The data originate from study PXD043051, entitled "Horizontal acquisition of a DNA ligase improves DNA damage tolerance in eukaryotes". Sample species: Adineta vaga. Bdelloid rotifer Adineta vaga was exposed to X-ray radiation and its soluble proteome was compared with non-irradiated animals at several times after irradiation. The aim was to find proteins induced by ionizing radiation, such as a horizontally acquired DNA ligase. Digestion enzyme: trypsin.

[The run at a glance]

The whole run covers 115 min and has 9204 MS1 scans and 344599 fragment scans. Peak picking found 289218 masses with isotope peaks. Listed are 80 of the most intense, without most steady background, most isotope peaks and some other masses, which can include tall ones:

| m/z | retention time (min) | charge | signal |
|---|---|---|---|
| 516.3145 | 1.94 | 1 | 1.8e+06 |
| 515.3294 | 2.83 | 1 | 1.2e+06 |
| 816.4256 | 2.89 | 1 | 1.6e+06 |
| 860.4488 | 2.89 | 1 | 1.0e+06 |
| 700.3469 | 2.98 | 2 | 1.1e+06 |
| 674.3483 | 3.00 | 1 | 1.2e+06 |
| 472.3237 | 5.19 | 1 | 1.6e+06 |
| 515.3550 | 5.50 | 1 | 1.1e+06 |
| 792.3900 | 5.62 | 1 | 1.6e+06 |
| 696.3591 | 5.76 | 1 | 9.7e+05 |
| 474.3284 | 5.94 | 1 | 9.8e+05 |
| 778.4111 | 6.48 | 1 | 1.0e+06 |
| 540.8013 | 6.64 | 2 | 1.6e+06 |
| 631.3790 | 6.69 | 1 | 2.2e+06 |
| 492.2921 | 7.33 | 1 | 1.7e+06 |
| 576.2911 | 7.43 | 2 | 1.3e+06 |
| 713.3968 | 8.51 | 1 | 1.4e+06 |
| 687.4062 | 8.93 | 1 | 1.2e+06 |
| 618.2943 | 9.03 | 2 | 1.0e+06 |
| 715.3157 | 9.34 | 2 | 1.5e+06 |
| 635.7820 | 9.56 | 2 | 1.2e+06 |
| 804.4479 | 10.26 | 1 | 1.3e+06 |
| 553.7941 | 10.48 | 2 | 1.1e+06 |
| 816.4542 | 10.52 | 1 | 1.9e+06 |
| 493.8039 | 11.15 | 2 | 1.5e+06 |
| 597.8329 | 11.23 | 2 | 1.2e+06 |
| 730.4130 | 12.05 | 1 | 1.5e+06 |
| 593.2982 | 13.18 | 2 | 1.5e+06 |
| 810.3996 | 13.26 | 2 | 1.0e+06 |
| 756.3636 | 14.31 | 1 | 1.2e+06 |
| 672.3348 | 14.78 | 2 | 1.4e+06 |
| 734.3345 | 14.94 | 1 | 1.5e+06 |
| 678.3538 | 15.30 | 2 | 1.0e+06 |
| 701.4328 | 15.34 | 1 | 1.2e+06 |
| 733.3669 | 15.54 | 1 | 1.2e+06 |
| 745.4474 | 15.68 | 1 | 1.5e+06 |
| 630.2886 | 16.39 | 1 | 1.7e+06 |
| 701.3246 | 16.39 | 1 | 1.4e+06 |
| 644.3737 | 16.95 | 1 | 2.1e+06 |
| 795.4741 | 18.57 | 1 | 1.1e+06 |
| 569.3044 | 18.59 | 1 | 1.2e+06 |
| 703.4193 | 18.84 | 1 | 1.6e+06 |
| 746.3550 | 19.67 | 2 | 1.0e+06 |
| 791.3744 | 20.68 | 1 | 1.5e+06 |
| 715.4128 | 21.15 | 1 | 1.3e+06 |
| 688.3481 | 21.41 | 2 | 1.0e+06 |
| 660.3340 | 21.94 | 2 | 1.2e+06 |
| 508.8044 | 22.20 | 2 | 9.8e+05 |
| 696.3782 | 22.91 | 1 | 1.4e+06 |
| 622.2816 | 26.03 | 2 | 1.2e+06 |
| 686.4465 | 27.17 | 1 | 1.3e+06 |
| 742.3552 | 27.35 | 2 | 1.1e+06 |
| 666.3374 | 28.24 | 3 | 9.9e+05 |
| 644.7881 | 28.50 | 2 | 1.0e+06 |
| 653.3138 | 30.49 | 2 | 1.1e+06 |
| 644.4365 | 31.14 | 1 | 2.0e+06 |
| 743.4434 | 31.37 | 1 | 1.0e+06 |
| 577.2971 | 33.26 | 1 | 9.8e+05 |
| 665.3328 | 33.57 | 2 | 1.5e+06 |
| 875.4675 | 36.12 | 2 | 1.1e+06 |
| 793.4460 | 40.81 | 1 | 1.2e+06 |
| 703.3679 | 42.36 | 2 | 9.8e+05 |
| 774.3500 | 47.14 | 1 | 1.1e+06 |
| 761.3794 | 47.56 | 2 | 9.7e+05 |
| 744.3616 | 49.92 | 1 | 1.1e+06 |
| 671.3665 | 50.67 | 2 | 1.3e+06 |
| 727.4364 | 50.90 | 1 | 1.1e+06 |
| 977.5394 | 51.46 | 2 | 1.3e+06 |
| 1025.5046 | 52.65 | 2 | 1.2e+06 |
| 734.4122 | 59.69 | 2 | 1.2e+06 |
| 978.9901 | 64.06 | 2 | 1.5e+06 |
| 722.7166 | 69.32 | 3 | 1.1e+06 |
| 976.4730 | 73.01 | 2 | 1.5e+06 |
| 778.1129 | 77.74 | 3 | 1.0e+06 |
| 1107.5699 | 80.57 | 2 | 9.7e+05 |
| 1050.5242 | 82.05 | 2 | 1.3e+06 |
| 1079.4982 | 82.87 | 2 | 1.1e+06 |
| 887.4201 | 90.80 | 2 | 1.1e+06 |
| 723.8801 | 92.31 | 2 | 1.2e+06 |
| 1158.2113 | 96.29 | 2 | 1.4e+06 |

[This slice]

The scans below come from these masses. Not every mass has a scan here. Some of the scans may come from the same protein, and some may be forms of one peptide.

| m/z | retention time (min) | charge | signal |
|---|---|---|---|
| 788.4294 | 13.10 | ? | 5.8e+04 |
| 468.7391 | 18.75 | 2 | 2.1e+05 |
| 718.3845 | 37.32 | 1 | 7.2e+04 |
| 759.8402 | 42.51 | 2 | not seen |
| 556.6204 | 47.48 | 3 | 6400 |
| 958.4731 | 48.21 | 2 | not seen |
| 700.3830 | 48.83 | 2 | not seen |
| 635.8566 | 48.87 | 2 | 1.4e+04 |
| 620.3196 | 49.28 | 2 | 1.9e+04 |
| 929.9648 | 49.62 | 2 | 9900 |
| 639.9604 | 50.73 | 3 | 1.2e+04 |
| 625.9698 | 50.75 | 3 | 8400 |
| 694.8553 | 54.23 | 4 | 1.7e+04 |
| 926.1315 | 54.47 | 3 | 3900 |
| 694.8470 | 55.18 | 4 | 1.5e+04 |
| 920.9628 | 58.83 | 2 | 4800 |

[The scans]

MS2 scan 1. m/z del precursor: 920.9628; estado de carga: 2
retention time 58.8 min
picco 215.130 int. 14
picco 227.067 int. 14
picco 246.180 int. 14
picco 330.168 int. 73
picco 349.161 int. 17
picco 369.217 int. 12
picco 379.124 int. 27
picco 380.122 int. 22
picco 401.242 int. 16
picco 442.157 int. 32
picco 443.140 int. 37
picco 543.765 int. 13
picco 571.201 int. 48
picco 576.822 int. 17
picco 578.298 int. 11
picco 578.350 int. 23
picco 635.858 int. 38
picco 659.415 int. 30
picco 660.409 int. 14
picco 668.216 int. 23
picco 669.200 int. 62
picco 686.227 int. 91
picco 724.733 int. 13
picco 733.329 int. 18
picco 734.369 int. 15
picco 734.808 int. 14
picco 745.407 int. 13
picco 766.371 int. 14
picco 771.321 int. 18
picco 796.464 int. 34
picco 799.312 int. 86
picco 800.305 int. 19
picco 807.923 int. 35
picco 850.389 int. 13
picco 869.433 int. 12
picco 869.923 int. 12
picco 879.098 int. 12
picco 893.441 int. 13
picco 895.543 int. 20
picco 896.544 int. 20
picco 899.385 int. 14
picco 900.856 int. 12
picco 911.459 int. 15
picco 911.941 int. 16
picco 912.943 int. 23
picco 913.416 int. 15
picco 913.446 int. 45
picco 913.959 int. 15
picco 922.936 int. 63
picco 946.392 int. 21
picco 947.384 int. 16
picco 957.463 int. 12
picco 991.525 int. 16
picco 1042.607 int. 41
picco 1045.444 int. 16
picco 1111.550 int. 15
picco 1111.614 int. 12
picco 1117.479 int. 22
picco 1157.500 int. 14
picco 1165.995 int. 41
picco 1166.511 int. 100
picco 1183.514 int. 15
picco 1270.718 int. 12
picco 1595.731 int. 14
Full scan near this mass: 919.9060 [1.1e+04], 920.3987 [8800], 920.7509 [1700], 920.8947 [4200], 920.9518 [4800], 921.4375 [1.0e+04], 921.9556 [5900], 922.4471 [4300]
Rank 1: [-18.0106]-EDTNEDIFVHQTAIVK 0.75
Fragment annotation: y2 246.180, y6 659.415, y7 796.464, y8 895.543, y9 1042.607, y10^2 578.350, y11 1270.718, y11^2 635.858, y14^2 807.923, b2 227.067, b4 442.157, b5 571.201, b6 686.227, b7 799.312, b8 946.392, b9 1045.444, b14 1595.731, b6-18 668.216, b6-17 669.200, b13-17^2 733.329, a7 771.321, p-18^2 911.941, y8 iso1 896.544

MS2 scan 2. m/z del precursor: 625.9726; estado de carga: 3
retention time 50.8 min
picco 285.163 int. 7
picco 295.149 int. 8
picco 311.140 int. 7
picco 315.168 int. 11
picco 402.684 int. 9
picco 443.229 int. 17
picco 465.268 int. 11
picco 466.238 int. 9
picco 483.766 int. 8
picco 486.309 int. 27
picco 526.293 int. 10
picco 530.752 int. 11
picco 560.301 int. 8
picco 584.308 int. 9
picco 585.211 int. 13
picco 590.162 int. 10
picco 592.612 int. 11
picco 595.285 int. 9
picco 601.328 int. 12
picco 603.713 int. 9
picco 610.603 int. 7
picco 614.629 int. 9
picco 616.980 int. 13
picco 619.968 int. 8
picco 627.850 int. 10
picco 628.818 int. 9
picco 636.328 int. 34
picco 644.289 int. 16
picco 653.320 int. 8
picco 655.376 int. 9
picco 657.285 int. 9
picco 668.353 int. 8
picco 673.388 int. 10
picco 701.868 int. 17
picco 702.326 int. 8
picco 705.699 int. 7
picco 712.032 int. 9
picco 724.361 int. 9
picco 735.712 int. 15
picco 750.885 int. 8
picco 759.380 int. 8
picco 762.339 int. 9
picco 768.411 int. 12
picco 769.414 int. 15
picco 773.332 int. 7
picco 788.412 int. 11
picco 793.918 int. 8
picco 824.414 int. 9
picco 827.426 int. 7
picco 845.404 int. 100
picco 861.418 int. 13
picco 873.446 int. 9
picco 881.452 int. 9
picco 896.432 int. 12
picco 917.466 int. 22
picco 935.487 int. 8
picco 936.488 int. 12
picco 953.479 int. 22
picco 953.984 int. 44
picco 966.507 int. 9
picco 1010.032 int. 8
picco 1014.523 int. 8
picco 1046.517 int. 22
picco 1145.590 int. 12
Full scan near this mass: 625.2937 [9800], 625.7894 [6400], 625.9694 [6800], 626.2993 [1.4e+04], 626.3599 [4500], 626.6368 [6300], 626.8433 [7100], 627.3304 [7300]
Rank 1: SVGDDEKVE[-18.0106]FDIVQGEK 0.65; alternatively SVGDDEKVEFDIVQGE[-18.0106]K 0.10; alternatively SVGDDEKVEFD[-18.0106]IVQGEK 0.05
Too few site-determining ions to place the modification firmly.
Fragment annotation, taking the likeliest candidate: y5 560.301, y6 673.388, y7 788.412, y8 935.487, y9 1046.517, y10 1145.590, y12^2 701.868, y13^2 759.380, y15^2 845.404, y3-18 315.168, y4-18 443.229, y6-18 655.376, y8-18 917.466, b6-18 585.211, p-18^3 619.968

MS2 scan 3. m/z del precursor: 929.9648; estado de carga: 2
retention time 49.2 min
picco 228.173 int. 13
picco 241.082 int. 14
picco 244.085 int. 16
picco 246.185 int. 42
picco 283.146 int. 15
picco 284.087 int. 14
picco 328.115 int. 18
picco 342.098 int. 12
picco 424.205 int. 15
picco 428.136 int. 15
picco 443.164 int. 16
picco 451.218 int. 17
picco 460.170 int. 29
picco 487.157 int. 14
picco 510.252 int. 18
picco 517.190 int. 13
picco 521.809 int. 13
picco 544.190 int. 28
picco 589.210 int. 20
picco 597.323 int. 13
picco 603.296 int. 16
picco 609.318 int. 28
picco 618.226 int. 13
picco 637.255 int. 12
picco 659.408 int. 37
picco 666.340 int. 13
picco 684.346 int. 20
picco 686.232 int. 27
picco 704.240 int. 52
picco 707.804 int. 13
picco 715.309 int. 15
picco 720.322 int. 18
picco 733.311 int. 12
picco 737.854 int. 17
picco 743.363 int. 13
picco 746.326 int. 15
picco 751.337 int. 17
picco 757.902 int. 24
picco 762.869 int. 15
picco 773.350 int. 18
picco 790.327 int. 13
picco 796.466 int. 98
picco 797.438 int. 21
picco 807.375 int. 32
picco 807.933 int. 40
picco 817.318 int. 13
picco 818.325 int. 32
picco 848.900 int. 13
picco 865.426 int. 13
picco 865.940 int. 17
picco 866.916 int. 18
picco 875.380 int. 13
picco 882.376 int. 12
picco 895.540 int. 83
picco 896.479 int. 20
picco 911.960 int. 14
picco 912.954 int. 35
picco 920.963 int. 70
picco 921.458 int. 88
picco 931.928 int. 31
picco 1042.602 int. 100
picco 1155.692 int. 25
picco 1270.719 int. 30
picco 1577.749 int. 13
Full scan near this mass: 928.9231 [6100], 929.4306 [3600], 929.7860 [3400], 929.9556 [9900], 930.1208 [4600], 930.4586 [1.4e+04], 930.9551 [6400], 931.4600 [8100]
Rank 1: EDTNEDIFVHQTAIVK 0.99
Fragment annotation: y2 246.185, y6 659.408, y7 796.466, y8 895.540, y9 1042.602, y9^2 521.809, y10 1155.692, y11 1270.719, y14^2 807.933, y15^2 865.426, b4 460.170, b5 589.210, b6 704.240, b7 817.318, b12^2 715.309, b14^2 807.375, y2-18 228.173, b3-18 328.115, b6-18 686.232, p-18^2 920.963, p-17^2 921.458

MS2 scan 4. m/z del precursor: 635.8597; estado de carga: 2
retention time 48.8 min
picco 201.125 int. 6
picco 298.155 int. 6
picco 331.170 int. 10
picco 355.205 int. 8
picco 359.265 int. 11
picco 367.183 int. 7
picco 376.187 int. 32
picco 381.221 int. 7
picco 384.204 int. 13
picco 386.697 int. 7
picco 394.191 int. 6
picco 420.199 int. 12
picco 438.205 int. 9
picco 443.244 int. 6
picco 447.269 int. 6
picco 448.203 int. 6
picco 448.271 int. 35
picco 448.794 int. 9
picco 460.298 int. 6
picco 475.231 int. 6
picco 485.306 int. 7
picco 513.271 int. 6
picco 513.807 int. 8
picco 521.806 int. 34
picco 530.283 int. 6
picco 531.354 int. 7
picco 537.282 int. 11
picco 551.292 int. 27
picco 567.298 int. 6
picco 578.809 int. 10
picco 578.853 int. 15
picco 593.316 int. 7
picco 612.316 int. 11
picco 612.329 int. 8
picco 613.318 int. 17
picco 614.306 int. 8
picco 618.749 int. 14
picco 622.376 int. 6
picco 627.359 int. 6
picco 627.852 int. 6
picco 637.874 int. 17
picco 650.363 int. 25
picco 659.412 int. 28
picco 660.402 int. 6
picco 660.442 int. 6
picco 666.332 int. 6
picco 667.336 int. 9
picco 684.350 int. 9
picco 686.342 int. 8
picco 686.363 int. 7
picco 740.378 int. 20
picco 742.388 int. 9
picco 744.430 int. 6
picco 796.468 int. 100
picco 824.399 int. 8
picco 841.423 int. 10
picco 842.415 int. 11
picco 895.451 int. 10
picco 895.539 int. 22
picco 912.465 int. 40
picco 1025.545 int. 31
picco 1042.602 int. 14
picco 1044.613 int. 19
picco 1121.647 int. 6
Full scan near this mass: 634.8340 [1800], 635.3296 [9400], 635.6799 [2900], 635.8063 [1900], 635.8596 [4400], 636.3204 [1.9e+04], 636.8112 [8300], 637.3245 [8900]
Relative to scan 3, this peptide measures about 588.21 Da lighter. Recurring here: scan 3's y6, y7, y8, y9 and y9^2. Moved by the same mass, divided by the ion's charge: that scan's b14^2 to 513.271 (b9^2 here).
Rank 1: DIFVHQTAIVK 0.99
Fragment annotation: y3 359.265, y5 531.354, y6 659.412, y7 796.468, y8 895.539, y8^2 448.271, y9 1042.602, y9^2 521.806, b3 376.187, b5 612.316, b6 740.378, b7 841.423, b8 912.465, b9 1025.545, b9^2 513.271, b7-17 824.399, a2 201.125, p-17^2 627.359, int(FVH) 384.204

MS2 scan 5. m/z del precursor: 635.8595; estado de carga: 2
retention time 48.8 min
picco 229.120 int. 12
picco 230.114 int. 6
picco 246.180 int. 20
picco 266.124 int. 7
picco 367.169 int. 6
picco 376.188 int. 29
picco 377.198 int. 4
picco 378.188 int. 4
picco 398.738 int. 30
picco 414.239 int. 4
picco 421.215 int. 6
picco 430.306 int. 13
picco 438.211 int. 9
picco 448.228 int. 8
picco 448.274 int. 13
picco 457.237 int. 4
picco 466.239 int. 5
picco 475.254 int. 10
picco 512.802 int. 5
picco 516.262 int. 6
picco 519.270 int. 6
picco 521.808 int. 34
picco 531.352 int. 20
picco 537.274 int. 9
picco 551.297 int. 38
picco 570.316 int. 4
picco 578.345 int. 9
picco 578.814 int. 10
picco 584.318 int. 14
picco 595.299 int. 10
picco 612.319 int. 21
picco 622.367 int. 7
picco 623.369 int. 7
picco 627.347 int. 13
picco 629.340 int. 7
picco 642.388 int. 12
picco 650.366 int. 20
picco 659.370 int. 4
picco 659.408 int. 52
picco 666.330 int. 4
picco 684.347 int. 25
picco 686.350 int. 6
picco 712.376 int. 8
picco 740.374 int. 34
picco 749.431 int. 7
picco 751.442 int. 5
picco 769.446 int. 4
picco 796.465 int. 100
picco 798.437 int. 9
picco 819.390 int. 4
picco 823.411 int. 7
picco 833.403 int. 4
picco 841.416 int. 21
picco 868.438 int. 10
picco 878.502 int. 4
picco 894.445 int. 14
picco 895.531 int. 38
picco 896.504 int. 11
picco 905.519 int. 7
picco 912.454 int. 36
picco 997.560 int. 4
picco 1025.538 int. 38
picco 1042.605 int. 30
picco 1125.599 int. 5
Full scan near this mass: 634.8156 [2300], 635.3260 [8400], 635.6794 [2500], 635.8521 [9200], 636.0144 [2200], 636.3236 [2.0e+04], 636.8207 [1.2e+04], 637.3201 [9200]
Same precursor as scan 4 and at about the same time. Recurring here: that scan's b9, y5, y6, y7, y8, y8^2, y9 and y9^2.
Rank 1: DIFVHQTAIVK 0.99
Fragment annotation: y2 246.180, y4 430.306, y5 531.352, y6 659.408, y7 796.465, y7^2 398.738, y8 895.531, y8^2 448.274, y9 1042.605, y9^2 521.808, y10^2 578.345, b2 229.120, b3 376.188, b4 475.254, b5 612.319, b6 740.374, b7 841.416, b7^2 421.215, b8 912.454, b9 1025.538, y6-17 642.388, y8-17 878.502, y9-18^2 512.802, b4-18 457.237, b7-18 823.411, b8-18 894.445, b8-17^2 448.228, a5 584.318, a6 712.376, p-17^2 627.347, int(QT) 230.114, int(HQ) 266.124, int(HQTA) 438.211, int(VHQT) 466.239

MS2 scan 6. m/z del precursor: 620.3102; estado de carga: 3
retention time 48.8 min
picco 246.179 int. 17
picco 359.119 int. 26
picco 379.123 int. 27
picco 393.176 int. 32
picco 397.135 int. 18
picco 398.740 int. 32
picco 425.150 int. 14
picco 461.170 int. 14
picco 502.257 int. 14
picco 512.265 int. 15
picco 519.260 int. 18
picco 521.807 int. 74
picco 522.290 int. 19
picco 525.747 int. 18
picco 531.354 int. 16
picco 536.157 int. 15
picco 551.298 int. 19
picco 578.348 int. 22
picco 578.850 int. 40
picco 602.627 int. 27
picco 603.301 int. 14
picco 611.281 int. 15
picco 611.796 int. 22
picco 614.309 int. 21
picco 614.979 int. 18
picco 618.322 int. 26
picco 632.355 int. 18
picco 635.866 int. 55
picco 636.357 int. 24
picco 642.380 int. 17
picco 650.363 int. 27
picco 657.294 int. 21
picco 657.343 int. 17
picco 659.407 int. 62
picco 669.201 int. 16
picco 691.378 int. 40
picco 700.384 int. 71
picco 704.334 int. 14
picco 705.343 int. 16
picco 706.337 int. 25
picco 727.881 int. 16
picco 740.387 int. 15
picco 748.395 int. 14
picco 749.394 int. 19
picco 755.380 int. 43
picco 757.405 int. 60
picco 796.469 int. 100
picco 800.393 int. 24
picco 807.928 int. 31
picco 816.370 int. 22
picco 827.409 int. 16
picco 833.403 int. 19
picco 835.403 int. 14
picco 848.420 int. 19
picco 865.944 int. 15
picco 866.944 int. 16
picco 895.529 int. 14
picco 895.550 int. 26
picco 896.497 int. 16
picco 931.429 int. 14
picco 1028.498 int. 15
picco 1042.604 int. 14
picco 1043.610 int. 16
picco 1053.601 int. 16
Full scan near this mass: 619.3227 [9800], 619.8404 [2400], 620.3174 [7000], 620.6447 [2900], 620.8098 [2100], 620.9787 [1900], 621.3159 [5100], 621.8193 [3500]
Same neutral mass as scan 3, at another charge and at about the same time. Shared peaks include that scan's y2, y6, y7, y8, y9, y9^2 and y14^2.
Rank 1: EDTNEDIFVHQTAIVK 0.99
Fragment annotation: y2 246.179, y5 531.354, y6 659.407, y7 796.469, y7^2 398.740, y8 895.529, y9 1042.604, y9^2 521.807, y10^2 578.348, y11^2 635.866, y12^2 700.384, y13^2 757.405, y14^2 807.928, y6-17 642.380, y12-18^2 691.378, y13-18^2 748.395, p-18^3 614.309, int(NED) 359.119, int(FVHQ) 512.265, y9 iso1 1043.610

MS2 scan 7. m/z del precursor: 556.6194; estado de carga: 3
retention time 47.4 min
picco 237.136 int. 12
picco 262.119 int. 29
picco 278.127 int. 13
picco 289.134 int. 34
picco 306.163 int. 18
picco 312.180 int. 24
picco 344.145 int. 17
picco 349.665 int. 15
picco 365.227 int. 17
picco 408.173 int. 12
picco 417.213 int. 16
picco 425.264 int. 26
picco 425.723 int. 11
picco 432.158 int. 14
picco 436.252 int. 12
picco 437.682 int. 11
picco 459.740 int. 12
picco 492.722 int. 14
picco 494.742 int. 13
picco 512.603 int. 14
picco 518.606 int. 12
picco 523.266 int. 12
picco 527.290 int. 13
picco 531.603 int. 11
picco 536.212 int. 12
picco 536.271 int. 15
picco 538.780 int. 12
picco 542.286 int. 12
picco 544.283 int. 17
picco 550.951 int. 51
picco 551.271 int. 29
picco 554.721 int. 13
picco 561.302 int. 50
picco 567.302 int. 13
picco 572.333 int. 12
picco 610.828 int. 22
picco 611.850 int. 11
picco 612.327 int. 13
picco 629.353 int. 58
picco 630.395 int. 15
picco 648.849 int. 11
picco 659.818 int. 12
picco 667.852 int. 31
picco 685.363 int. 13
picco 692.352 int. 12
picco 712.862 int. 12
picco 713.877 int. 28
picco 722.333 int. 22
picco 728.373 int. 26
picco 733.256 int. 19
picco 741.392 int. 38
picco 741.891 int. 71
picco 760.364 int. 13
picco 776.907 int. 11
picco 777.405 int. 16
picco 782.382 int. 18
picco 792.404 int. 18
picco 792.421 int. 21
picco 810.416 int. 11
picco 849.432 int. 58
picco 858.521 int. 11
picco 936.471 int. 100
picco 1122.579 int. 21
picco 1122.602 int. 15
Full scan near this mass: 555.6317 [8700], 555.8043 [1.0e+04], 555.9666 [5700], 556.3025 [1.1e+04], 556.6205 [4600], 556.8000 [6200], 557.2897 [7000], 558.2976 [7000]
Rank 1: WFNVK[+57.0215]SGYGFIHR 0.90
Fragment annotation: y2 312.180, y3 425.264, y4 572.333, y5 629.353, y6 792.421, y7 849.432, y8 936.471, y9^2 561.302, y10^2 610.828, y11^2 667.852, y12^2 741.392, y5-17 612.327, y8-18^2 459.740, a2 306.163, p-17^3 550.951

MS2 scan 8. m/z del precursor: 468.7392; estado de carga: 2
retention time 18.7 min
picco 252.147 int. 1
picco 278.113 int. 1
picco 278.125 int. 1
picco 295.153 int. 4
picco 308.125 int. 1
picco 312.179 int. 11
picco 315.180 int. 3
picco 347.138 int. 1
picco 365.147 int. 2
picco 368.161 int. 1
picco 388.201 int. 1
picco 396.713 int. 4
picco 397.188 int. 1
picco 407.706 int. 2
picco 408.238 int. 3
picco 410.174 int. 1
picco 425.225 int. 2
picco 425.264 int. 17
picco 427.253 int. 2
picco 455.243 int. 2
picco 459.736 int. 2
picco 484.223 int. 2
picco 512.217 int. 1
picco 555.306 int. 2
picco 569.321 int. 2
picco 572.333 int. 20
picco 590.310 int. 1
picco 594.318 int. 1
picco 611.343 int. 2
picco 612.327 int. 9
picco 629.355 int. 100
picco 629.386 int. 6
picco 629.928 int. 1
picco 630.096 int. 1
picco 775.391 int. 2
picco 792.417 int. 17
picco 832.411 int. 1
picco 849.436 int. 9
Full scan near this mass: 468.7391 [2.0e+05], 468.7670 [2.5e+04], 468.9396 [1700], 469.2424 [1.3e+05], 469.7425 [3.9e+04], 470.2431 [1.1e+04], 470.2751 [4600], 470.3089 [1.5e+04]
Compared with scan 7, the neutral mass is about 731.37 Da lighter. The peaks in common include that scan's y2, y3, y4, y5, y6 and y7.
Rank 1: SGYGFIHR 0.99
Fragment annotation: y2 312.179, y3 425.264, y4 572.333, y5 629.355, y5^2 315.180, y6 792.417, y6^2 396.713, y7 849.436, y7^2 425.225, b3 308.125, b4 365.147, b5 512.217, y2-17 295.153, y3-17 408.238, y4-17 555.306, y5-17 612.327, y6-17 775.391, y6-17^2 388.201, y7-17 832.411, b4-18 347.138, a5 484.223, p-18^2 459.736, int(GYG) 278.113, int(YGF) 368.161, int(GFIH) 455.243

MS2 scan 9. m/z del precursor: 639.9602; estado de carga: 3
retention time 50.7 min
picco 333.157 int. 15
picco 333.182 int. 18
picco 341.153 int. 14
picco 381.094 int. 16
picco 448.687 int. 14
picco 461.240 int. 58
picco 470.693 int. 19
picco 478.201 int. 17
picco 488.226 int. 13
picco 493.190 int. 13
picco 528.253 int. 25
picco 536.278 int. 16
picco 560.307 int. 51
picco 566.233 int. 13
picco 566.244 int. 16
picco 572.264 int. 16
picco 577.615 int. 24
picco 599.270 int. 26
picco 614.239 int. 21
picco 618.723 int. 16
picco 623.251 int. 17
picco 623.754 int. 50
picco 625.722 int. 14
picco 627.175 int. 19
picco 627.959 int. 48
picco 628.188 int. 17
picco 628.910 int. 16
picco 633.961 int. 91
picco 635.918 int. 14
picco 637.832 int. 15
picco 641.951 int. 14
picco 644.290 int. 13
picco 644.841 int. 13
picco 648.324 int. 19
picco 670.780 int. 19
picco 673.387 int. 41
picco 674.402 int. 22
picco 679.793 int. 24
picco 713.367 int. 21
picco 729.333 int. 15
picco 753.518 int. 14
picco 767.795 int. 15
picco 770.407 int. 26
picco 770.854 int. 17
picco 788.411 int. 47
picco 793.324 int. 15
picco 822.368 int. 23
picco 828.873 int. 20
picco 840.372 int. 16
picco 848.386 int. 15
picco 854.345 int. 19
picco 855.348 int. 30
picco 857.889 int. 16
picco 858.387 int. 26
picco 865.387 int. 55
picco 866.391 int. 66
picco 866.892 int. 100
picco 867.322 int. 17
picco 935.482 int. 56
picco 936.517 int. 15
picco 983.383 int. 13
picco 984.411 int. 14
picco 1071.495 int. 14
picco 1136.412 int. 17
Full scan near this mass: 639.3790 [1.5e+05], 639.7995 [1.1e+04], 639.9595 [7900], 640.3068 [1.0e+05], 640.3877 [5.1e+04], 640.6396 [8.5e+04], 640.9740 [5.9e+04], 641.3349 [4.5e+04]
Rank 1: SVGDDEKVEFDIVQGEK, carrying an aluminium ion in place of three protons (+23.958 Da) at an undetermined site 0.90
Fragment annotation: y3 333.182, y4 461.240, y5 560.307, y6 673.387, y7 788.411, y8 935.482, y15^2 866.391, b6 627.175, b8 854.345, b9 983.383, b11^2 623.251, b12^2 679.793, b13^2 729.333, y7-18 770.407, y11-17^2 637.832, y14-18^2 828.873, y15-17^2 857.889, b4-18 341.153, b11-18^2 614.239, b12-18^2 670.780, p-18^3 633.961, y15-17^2 iso1 858.387, y15^2 iso1 866.892

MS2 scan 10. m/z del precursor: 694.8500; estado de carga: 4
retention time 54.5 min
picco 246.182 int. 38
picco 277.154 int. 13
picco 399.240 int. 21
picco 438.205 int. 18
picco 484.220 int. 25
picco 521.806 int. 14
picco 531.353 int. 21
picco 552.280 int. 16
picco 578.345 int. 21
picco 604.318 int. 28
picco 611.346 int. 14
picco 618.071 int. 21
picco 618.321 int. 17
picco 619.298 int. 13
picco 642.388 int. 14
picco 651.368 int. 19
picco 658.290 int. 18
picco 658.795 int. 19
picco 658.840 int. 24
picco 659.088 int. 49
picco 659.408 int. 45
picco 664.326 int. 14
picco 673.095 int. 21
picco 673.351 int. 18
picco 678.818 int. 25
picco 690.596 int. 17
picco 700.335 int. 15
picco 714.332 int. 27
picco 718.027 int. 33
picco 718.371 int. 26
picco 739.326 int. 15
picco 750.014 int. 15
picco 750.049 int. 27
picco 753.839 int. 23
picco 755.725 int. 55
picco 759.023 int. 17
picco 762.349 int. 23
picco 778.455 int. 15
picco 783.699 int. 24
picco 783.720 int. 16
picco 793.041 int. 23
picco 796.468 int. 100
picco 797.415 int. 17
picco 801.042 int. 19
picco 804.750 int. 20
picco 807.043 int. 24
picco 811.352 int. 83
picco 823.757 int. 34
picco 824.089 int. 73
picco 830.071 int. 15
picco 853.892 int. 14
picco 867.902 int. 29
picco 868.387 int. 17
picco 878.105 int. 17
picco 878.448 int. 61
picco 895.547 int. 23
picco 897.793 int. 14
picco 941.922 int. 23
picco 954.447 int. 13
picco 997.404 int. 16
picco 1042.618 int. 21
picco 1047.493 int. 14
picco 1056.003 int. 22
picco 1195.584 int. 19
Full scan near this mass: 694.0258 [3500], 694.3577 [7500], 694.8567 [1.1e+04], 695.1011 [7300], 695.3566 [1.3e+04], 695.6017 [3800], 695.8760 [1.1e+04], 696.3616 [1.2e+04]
Against scan 3, this peptide measures about 917.46 Da heavier. Recurring here: scan 3's y2, y6, y7, y8, y9 and y9^2.
Rank 1: SGYGFIHREDTNEDIFVHQTAIVK 0.99
Fragment annotation: y2 246.182, y5 531.353, y6 659.408, y7 796.468, y8 895.547, y9 1042.618, y9^2 521.806, y10^2 578.345, y18^3 718.027, y19^3 755.725, y20^3 804.750, y21^3 823.757, y21^4 618.071, y22^3 878.105, y22^4 658.840, y23^4 673.095, b7 762.349, b9 1047.493, b13^2 753.839, b14^2 811.352, b15^2 867.902, y6-17 642.388, y7-18 778.455, p-17^4 690.596, y21^4 iso1 618.321, y22^4 iso1 659.088, y23^4 iso1 673.351, y21^3 iso1 824.089

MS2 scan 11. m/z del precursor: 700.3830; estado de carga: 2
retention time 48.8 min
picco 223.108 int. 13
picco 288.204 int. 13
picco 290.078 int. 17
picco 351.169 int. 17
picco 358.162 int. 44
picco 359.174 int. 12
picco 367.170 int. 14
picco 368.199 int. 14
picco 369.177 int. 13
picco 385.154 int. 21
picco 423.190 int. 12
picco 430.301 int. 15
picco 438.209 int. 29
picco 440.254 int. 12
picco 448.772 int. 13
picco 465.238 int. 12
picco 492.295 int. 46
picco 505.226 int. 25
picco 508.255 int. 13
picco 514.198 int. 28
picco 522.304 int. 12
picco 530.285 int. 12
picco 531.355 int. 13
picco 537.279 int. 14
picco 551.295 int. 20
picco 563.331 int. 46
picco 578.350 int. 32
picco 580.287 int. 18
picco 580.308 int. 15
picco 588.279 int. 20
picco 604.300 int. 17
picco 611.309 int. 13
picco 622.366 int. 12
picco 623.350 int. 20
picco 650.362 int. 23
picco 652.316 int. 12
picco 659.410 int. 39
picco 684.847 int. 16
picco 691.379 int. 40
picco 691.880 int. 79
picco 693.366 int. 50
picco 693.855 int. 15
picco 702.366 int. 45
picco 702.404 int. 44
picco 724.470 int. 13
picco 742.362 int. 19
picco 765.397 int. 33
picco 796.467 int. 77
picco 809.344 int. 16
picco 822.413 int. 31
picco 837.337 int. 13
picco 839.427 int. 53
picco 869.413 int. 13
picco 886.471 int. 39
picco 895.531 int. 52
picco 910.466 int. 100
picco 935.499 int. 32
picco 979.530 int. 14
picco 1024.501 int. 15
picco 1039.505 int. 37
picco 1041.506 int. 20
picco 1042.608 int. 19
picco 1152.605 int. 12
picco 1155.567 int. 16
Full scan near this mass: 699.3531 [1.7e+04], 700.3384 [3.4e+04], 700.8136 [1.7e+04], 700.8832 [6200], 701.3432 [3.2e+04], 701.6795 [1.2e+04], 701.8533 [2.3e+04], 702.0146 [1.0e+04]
Compared with scan 4, this peptide measures about 129.05 Da heavier. Recurring here: that scan's y5, y6, y7, y8 and y9. Shifted by that mass: scan 4's b3 to 505.226 (b4 here), b6 to 869.413 (b7 here), b8 to 1041.506 (b9 here).
Rank 1: EDIFVHQTAIVK 0.99
Fragment annotation: y4 430.301, y5 531.355, y6 659.410, y7 796.467, y8 895.531, y9 1042.608, y10^2 578.350, b3 358.162, b4 505.226, b5 604.300, b7 869.413, b9 1041.506, p-18^2 691.379, p-17^2 691.880, int(HQT) 367.170, int(HQTA) 438.209

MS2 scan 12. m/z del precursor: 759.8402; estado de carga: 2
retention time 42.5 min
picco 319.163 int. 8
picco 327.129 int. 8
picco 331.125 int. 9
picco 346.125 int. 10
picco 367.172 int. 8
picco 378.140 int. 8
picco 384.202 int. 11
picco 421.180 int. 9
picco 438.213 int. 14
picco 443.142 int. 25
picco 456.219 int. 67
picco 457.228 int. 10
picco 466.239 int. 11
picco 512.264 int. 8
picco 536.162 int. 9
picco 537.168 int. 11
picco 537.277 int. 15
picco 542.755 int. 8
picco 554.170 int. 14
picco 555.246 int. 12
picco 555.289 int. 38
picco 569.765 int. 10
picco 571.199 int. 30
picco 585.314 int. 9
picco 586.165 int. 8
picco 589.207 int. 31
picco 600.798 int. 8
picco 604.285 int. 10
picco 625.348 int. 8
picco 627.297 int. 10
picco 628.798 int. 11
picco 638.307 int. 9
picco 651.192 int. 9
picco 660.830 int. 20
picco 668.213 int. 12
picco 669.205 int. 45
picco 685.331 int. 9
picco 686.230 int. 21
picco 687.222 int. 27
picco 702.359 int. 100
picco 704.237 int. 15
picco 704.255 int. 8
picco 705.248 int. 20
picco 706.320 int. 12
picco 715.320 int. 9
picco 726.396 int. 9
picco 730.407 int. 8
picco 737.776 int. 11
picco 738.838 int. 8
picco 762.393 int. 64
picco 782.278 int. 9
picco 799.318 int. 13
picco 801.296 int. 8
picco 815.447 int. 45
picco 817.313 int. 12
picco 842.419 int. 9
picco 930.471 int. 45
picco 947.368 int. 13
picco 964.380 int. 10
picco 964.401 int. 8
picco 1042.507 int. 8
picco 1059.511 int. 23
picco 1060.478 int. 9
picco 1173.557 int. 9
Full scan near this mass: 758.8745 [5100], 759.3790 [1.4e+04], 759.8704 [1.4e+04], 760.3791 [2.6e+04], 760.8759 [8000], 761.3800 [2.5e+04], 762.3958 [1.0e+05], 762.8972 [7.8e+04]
Against scan 6, the neutral mass is about 340.24 Da lighter. Moved by the same mass: scan 6's y6 to 319.163 (y3 here), y7 to 456.219 (y4 here), y8 to 555.289 (y5 here), y9 to 702.359 (y6 here).
Rank 1: EDTNEDIFVHQTA 0.99
Fragment annotation: y3 319.163, y4 456.219, y5 555.289, y6 702.359, y7 815.447, y8 930.471, y9 1059.511, y10 1173.557, b3 346.125, b5 589.207, b6 704.237, b7 817.313, b8 964.380, b12^2 715.320, y4-18 438.213, y5-18 537.277, y6-17 685.331, y8-17^2 457.228, y11-18^2 628.798, b4-17 443.142, b5-18 571.199, b6-18 686.230, b6-17 687.222, b7-18 799.318, b8-17 947.368, b12-18^2 706.320, int(DTN) 331.125, int(HQT) 367.172, int(FVH) 384.202, int(VHQT) 466.239, int(FVHQ) 512.264

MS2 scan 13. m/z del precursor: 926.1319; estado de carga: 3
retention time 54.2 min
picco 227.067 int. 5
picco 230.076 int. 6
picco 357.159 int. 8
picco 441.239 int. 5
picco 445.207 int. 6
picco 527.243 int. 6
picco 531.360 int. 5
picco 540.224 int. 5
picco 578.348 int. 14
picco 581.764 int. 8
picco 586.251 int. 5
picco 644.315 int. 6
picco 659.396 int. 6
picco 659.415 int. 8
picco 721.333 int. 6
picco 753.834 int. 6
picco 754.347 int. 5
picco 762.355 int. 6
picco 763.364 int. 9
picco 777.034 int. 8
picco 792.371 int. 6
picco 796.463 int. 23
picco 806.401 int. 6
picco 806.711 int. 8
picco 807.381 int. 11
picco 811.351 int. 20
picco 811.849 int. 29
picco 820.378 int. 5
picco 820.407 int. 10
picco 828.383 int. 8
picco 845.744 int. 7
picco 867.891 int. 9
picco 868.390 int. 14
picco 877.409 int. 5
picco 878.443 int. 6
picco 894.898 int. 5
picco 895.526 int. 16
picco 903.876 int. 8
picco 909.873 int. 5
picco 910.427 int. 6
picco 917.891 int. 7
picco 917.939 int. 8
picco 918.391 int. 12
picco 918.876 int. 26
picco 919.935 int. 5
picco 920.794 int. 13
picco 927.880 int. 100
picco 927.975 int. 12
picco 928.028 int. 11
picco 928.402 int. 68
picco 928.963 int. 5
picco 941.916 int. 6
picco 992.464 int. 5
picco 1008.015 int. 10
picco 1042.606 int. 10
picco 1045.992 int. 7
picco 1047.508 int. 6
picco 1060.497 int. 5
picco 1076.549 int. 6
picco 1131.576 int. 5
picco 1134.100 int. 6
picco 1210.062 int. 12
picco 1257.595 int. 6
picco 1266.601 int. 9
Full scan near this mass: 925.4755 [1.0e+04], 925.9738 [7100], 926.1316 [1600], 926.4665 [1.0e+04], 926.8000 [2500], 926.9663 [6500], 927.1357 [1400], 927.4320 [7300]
The same neutral mass as scan 10, in a different charge state and at about the same time. Recurring here: that scan's b14^2, b15^2, y5, y6, y7, y8, y9 and y10^2.
Rank 1: SGYGFIHREDTNEDIFVHQTAIVK 0.90
Fragment annotation: y5 531.360, y6 659.415, y7 796.463, y8 895.526, y9 1042.606, y10^2 578.348, y17^2 1008.015, y18^2 1076.549, b7 762.355, b9 1047.508, b10^2 581.764, b13^2 753.834, b14^2 811.351, b15^2 867.891, b22-17^2 1257.595, b14^2 iso1 811.849, b15^2 iso1 868.390

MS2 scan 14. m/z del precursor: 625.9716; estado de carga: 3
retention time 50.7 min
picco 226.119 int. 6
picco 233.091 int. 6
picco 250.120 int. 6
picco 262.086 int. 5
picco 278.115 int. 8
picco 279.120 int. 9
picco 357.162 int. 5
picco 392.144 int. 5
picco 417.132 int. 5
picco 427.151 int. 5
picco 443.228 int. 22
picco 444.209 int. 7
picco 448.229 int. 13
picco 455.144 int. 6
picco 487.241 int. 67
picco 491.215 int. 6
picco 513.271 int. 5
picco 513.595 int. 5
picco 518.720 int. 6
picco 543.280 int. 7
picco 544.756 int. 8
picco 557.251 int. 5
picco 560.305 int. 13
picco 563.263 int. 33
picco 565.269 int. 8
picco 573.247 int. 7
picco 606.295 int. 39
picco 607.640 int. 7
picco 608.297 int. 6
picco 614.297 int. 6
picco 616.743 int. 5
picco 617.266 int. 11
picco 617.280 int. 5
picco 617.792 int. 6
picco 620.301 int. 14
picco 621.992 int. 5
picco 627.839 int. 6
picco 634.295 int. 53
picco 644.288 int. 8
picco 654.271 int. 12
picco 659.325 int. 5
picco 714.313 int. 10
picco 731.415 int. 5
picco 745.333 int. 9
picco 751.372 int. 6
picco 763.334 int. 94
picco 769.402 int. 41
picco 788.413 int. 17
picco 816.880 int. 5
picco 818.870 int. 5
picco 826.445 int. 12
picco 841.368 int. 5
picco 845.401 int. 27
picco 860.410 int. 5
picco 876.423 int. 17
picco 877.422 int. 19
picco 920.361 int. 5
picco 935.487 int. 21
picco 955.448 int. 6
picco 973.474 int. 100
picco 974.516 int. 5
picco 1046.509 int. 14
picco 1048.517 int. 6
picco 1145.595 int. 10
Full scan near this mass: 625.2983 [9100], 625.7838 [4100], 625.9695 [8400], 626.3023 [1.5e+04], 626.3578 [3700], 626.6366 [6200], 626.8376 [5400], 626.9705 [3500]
Rank 1: SVGDDEKVE[-18.0106]FDIVQGEK 0.25
Fragment annotation: y5 560.305, y7 788.413, y8 935.487, y9 1046.509, y10 1145.595, y14^2 816.880, y15^2 845.401, b10^2 544.756, y4-18 443.228, y4-17 444.209, y5-17 543.280, b3-18 226.119, b7-18^2 357.162, p-17^3 620.301

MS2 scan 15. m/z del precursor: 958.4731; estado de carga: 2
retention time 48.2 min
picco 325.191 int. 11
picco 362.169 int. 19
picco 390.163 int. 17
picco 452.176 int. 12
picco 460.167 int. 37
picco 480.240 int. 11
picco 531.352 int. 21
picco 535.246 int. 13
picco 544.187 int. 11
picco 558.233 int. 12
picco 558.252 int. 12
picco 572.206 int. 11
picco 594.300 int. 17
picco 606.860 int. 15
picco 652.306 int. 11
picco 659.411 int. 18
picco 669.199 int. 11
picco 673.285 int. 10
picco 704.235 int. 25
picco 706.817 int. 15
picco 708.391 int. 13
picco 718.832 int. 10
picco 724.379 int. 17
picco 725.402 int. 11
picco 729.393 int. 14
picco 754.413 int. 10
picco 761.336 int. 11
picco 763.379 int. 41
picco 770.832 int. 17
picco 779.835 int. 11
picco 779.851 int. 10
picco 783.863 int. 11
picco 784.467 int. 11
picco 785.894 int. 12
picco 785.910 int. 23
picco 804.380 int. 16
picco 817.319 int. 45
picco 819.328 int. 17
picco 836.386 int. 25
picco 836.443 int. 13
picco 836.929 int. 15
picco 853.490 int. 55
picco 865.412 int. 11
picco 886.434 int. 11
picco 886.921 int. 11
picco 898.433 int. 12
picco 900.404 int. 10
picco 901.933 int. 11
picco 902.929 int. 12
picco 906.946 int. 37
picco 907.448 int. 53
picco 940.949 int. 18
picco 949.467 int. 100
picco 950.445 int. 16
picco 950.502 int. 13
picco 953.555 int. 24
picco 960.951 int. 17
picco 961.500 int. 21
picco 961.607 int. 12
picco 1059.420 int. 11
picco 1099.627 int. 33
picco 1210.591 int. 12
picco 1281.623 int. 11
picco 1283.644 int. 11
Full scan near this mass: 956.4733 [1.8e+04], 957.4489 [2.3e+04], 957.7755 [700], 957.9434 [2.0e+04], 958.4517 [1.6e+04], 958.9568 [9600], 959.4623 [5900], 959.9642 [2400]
Compared with scan 3, this peptide measures about 57.02 Da heavier. Shared peaks include scan 3's b4, b6, b7 and y6. Shifted by that mass, divided by the ion's charge: scan 3's y7 to 853.490, y9 to 1099.627, y14^2 to 836.443.
Rank 1: EDTNEDIFVH[+57.0215]QTAIVK 0.90
Fragment annotation: y5 531.352, y6 659.411, y7 853.490, y9 1099.627, y10^2 606.860, y13^2 785.910, y14^2 836.443, b4 460.167, b6 704.235, b7 817.319, b13-17^2 770.832, p-18^2 949.467

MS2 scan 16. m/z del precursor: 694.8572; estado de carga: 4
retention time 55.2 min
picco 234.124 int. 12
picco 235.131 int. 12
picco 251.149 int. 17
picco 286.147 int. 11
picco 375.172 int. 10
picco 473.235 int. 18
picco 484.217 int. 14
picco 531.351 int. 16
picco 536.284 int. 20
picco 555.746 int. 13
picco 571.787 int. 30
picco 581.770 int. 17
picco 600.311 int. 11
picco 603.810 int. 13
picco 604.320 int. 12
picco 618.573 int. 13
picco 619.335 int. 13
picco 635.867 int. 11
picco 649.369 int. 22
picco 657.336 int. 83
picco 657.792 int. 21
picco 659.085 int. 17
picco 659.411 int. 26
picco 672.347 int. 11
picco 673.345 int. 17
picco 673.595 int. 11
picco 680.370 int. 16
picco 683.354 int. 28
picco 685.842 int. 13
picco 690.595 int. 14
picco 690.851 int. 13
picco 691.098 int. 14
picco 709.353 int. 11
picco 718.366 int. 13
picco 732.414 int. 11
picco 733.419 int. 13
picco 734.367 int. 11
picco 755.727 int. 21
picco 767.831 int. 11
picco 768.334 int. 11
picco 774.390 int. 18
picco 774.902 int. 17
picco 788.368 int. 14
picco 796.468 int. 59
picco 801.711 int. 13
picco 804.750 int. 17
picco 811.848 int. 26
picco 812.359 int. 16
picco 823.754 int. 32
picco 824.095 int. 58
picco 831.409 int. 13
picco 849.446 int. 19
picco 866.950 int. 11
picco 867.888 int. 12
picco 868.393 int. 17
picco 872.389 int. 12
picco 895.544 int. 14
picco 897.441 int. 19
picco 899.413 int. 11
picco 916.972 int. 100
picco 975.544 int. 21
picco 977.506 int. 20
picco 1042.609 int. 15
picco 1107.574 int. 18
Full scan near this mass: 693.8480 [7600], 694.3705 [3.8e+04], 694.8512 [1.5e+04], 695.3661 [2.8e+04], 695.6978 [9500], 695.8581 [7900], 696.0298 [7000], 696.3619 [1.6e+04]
Same neutral mass as scan 13, at another charge. The peaks in common include scan 13's b10^2, b15^2, y5, y6, y7, y8 and y9.
Rank 1: SGYGFIHREDTNEDIFVHQTAIVK 0.90
Fragment annotation: y5 531.351, y6 659.411, y7 796.468, y8 895.544, y9 1042.609, y11^2 635.867, y17^3 672.347, y19^3 755.727, y20^3 804.750, y21^3 823.754, b10^2 581.770, b15^2 867.888, p-17^4 690.595, p-17^4 iso1 690.851, p-17^4 iso2 691.098, y21^3 iso1 824.095, b15^2 iso1 868.393

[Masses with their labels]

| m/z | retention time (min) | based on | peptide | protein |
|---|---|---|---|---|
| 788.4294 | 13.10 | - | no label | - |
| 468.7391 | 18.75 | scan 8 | SGYGFIHR | CSD domain-containing protein (A0A813WA55) |
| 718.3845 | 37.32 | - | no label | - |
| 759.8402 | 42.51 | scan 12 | EDTNEDIFVHQTA | CSD domain-containing protein (A0A813WA55) |
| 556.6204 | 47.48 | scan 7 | WFNVK[+57.0215]SGYGFIHR | CSD domain-containing protein (A0A813WA55) |
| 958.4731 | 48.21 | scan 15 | EDTNEDIFVH[+57.0215]QTAIVK | CSD domain-containing protein (A0A813WA55) |
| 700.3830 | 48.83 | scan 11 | EDIFVHQTAIVK | CSD domain-containing protein (A0A813WA55) |
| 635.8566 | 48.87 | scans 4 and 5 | DIFVHQTAIVK | CSD domain-containing protein (A0A813WA55) |
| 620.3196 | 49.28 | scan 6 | EDTNEDIFVHQTAIVK | CSD domain-containing protein (A0A813WA55) |
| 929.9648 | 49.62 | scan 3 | EDTNEDIFVHQTAIVK | CSD domain-containing protein (A0A813WA55) |
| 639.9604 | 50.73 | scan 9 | SVGDDEKVEFDIVQGEK and an aluminium ion in place of three protons (+23.958 Da), position not fixed by the fragments | CSD domain-containing protein (A0A813WA55) |
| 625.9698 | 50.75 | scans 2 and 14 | SVGDDEKVE[-18.0106]FDIVQGEK (site uncertain) | CSD domain-containing protein (A0A813WA55) |
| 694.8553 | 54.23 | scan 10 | SGYGFIHREDTNEDIFVHQTAIVK | CSD domain-containing protein (A0A813WA55) |
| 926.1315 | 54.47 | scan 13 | SGYGFIHREDTNEDIFVHQTAIVK | CSD domain-containing protein (A0A813WA55) |
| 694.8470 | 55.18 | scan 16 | SGYGFIHREDTNEDIFVHQTAIVK | CSD domain-containing protein (A0A813WA55) |
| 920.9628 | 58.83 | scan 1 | [-18.0106]-EDTNEDIFVHQTAIVK (uncertain) | CSD domain-containing protein (A0A813WA55), if the peptide is right |

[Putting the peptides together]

- Scans 2, 3, 4, 5, 6, 7, 8, 9, 10, 11, 12, 13, 15 and 16: 8 peptides of CSD domain-containing protein (EDS130_LOCUS7285, A0A813WA55, Adineta ricciae). These scans cover residues 85-113 and 122-138 of its 322 residues. Scans 1 and 14 may belong here too.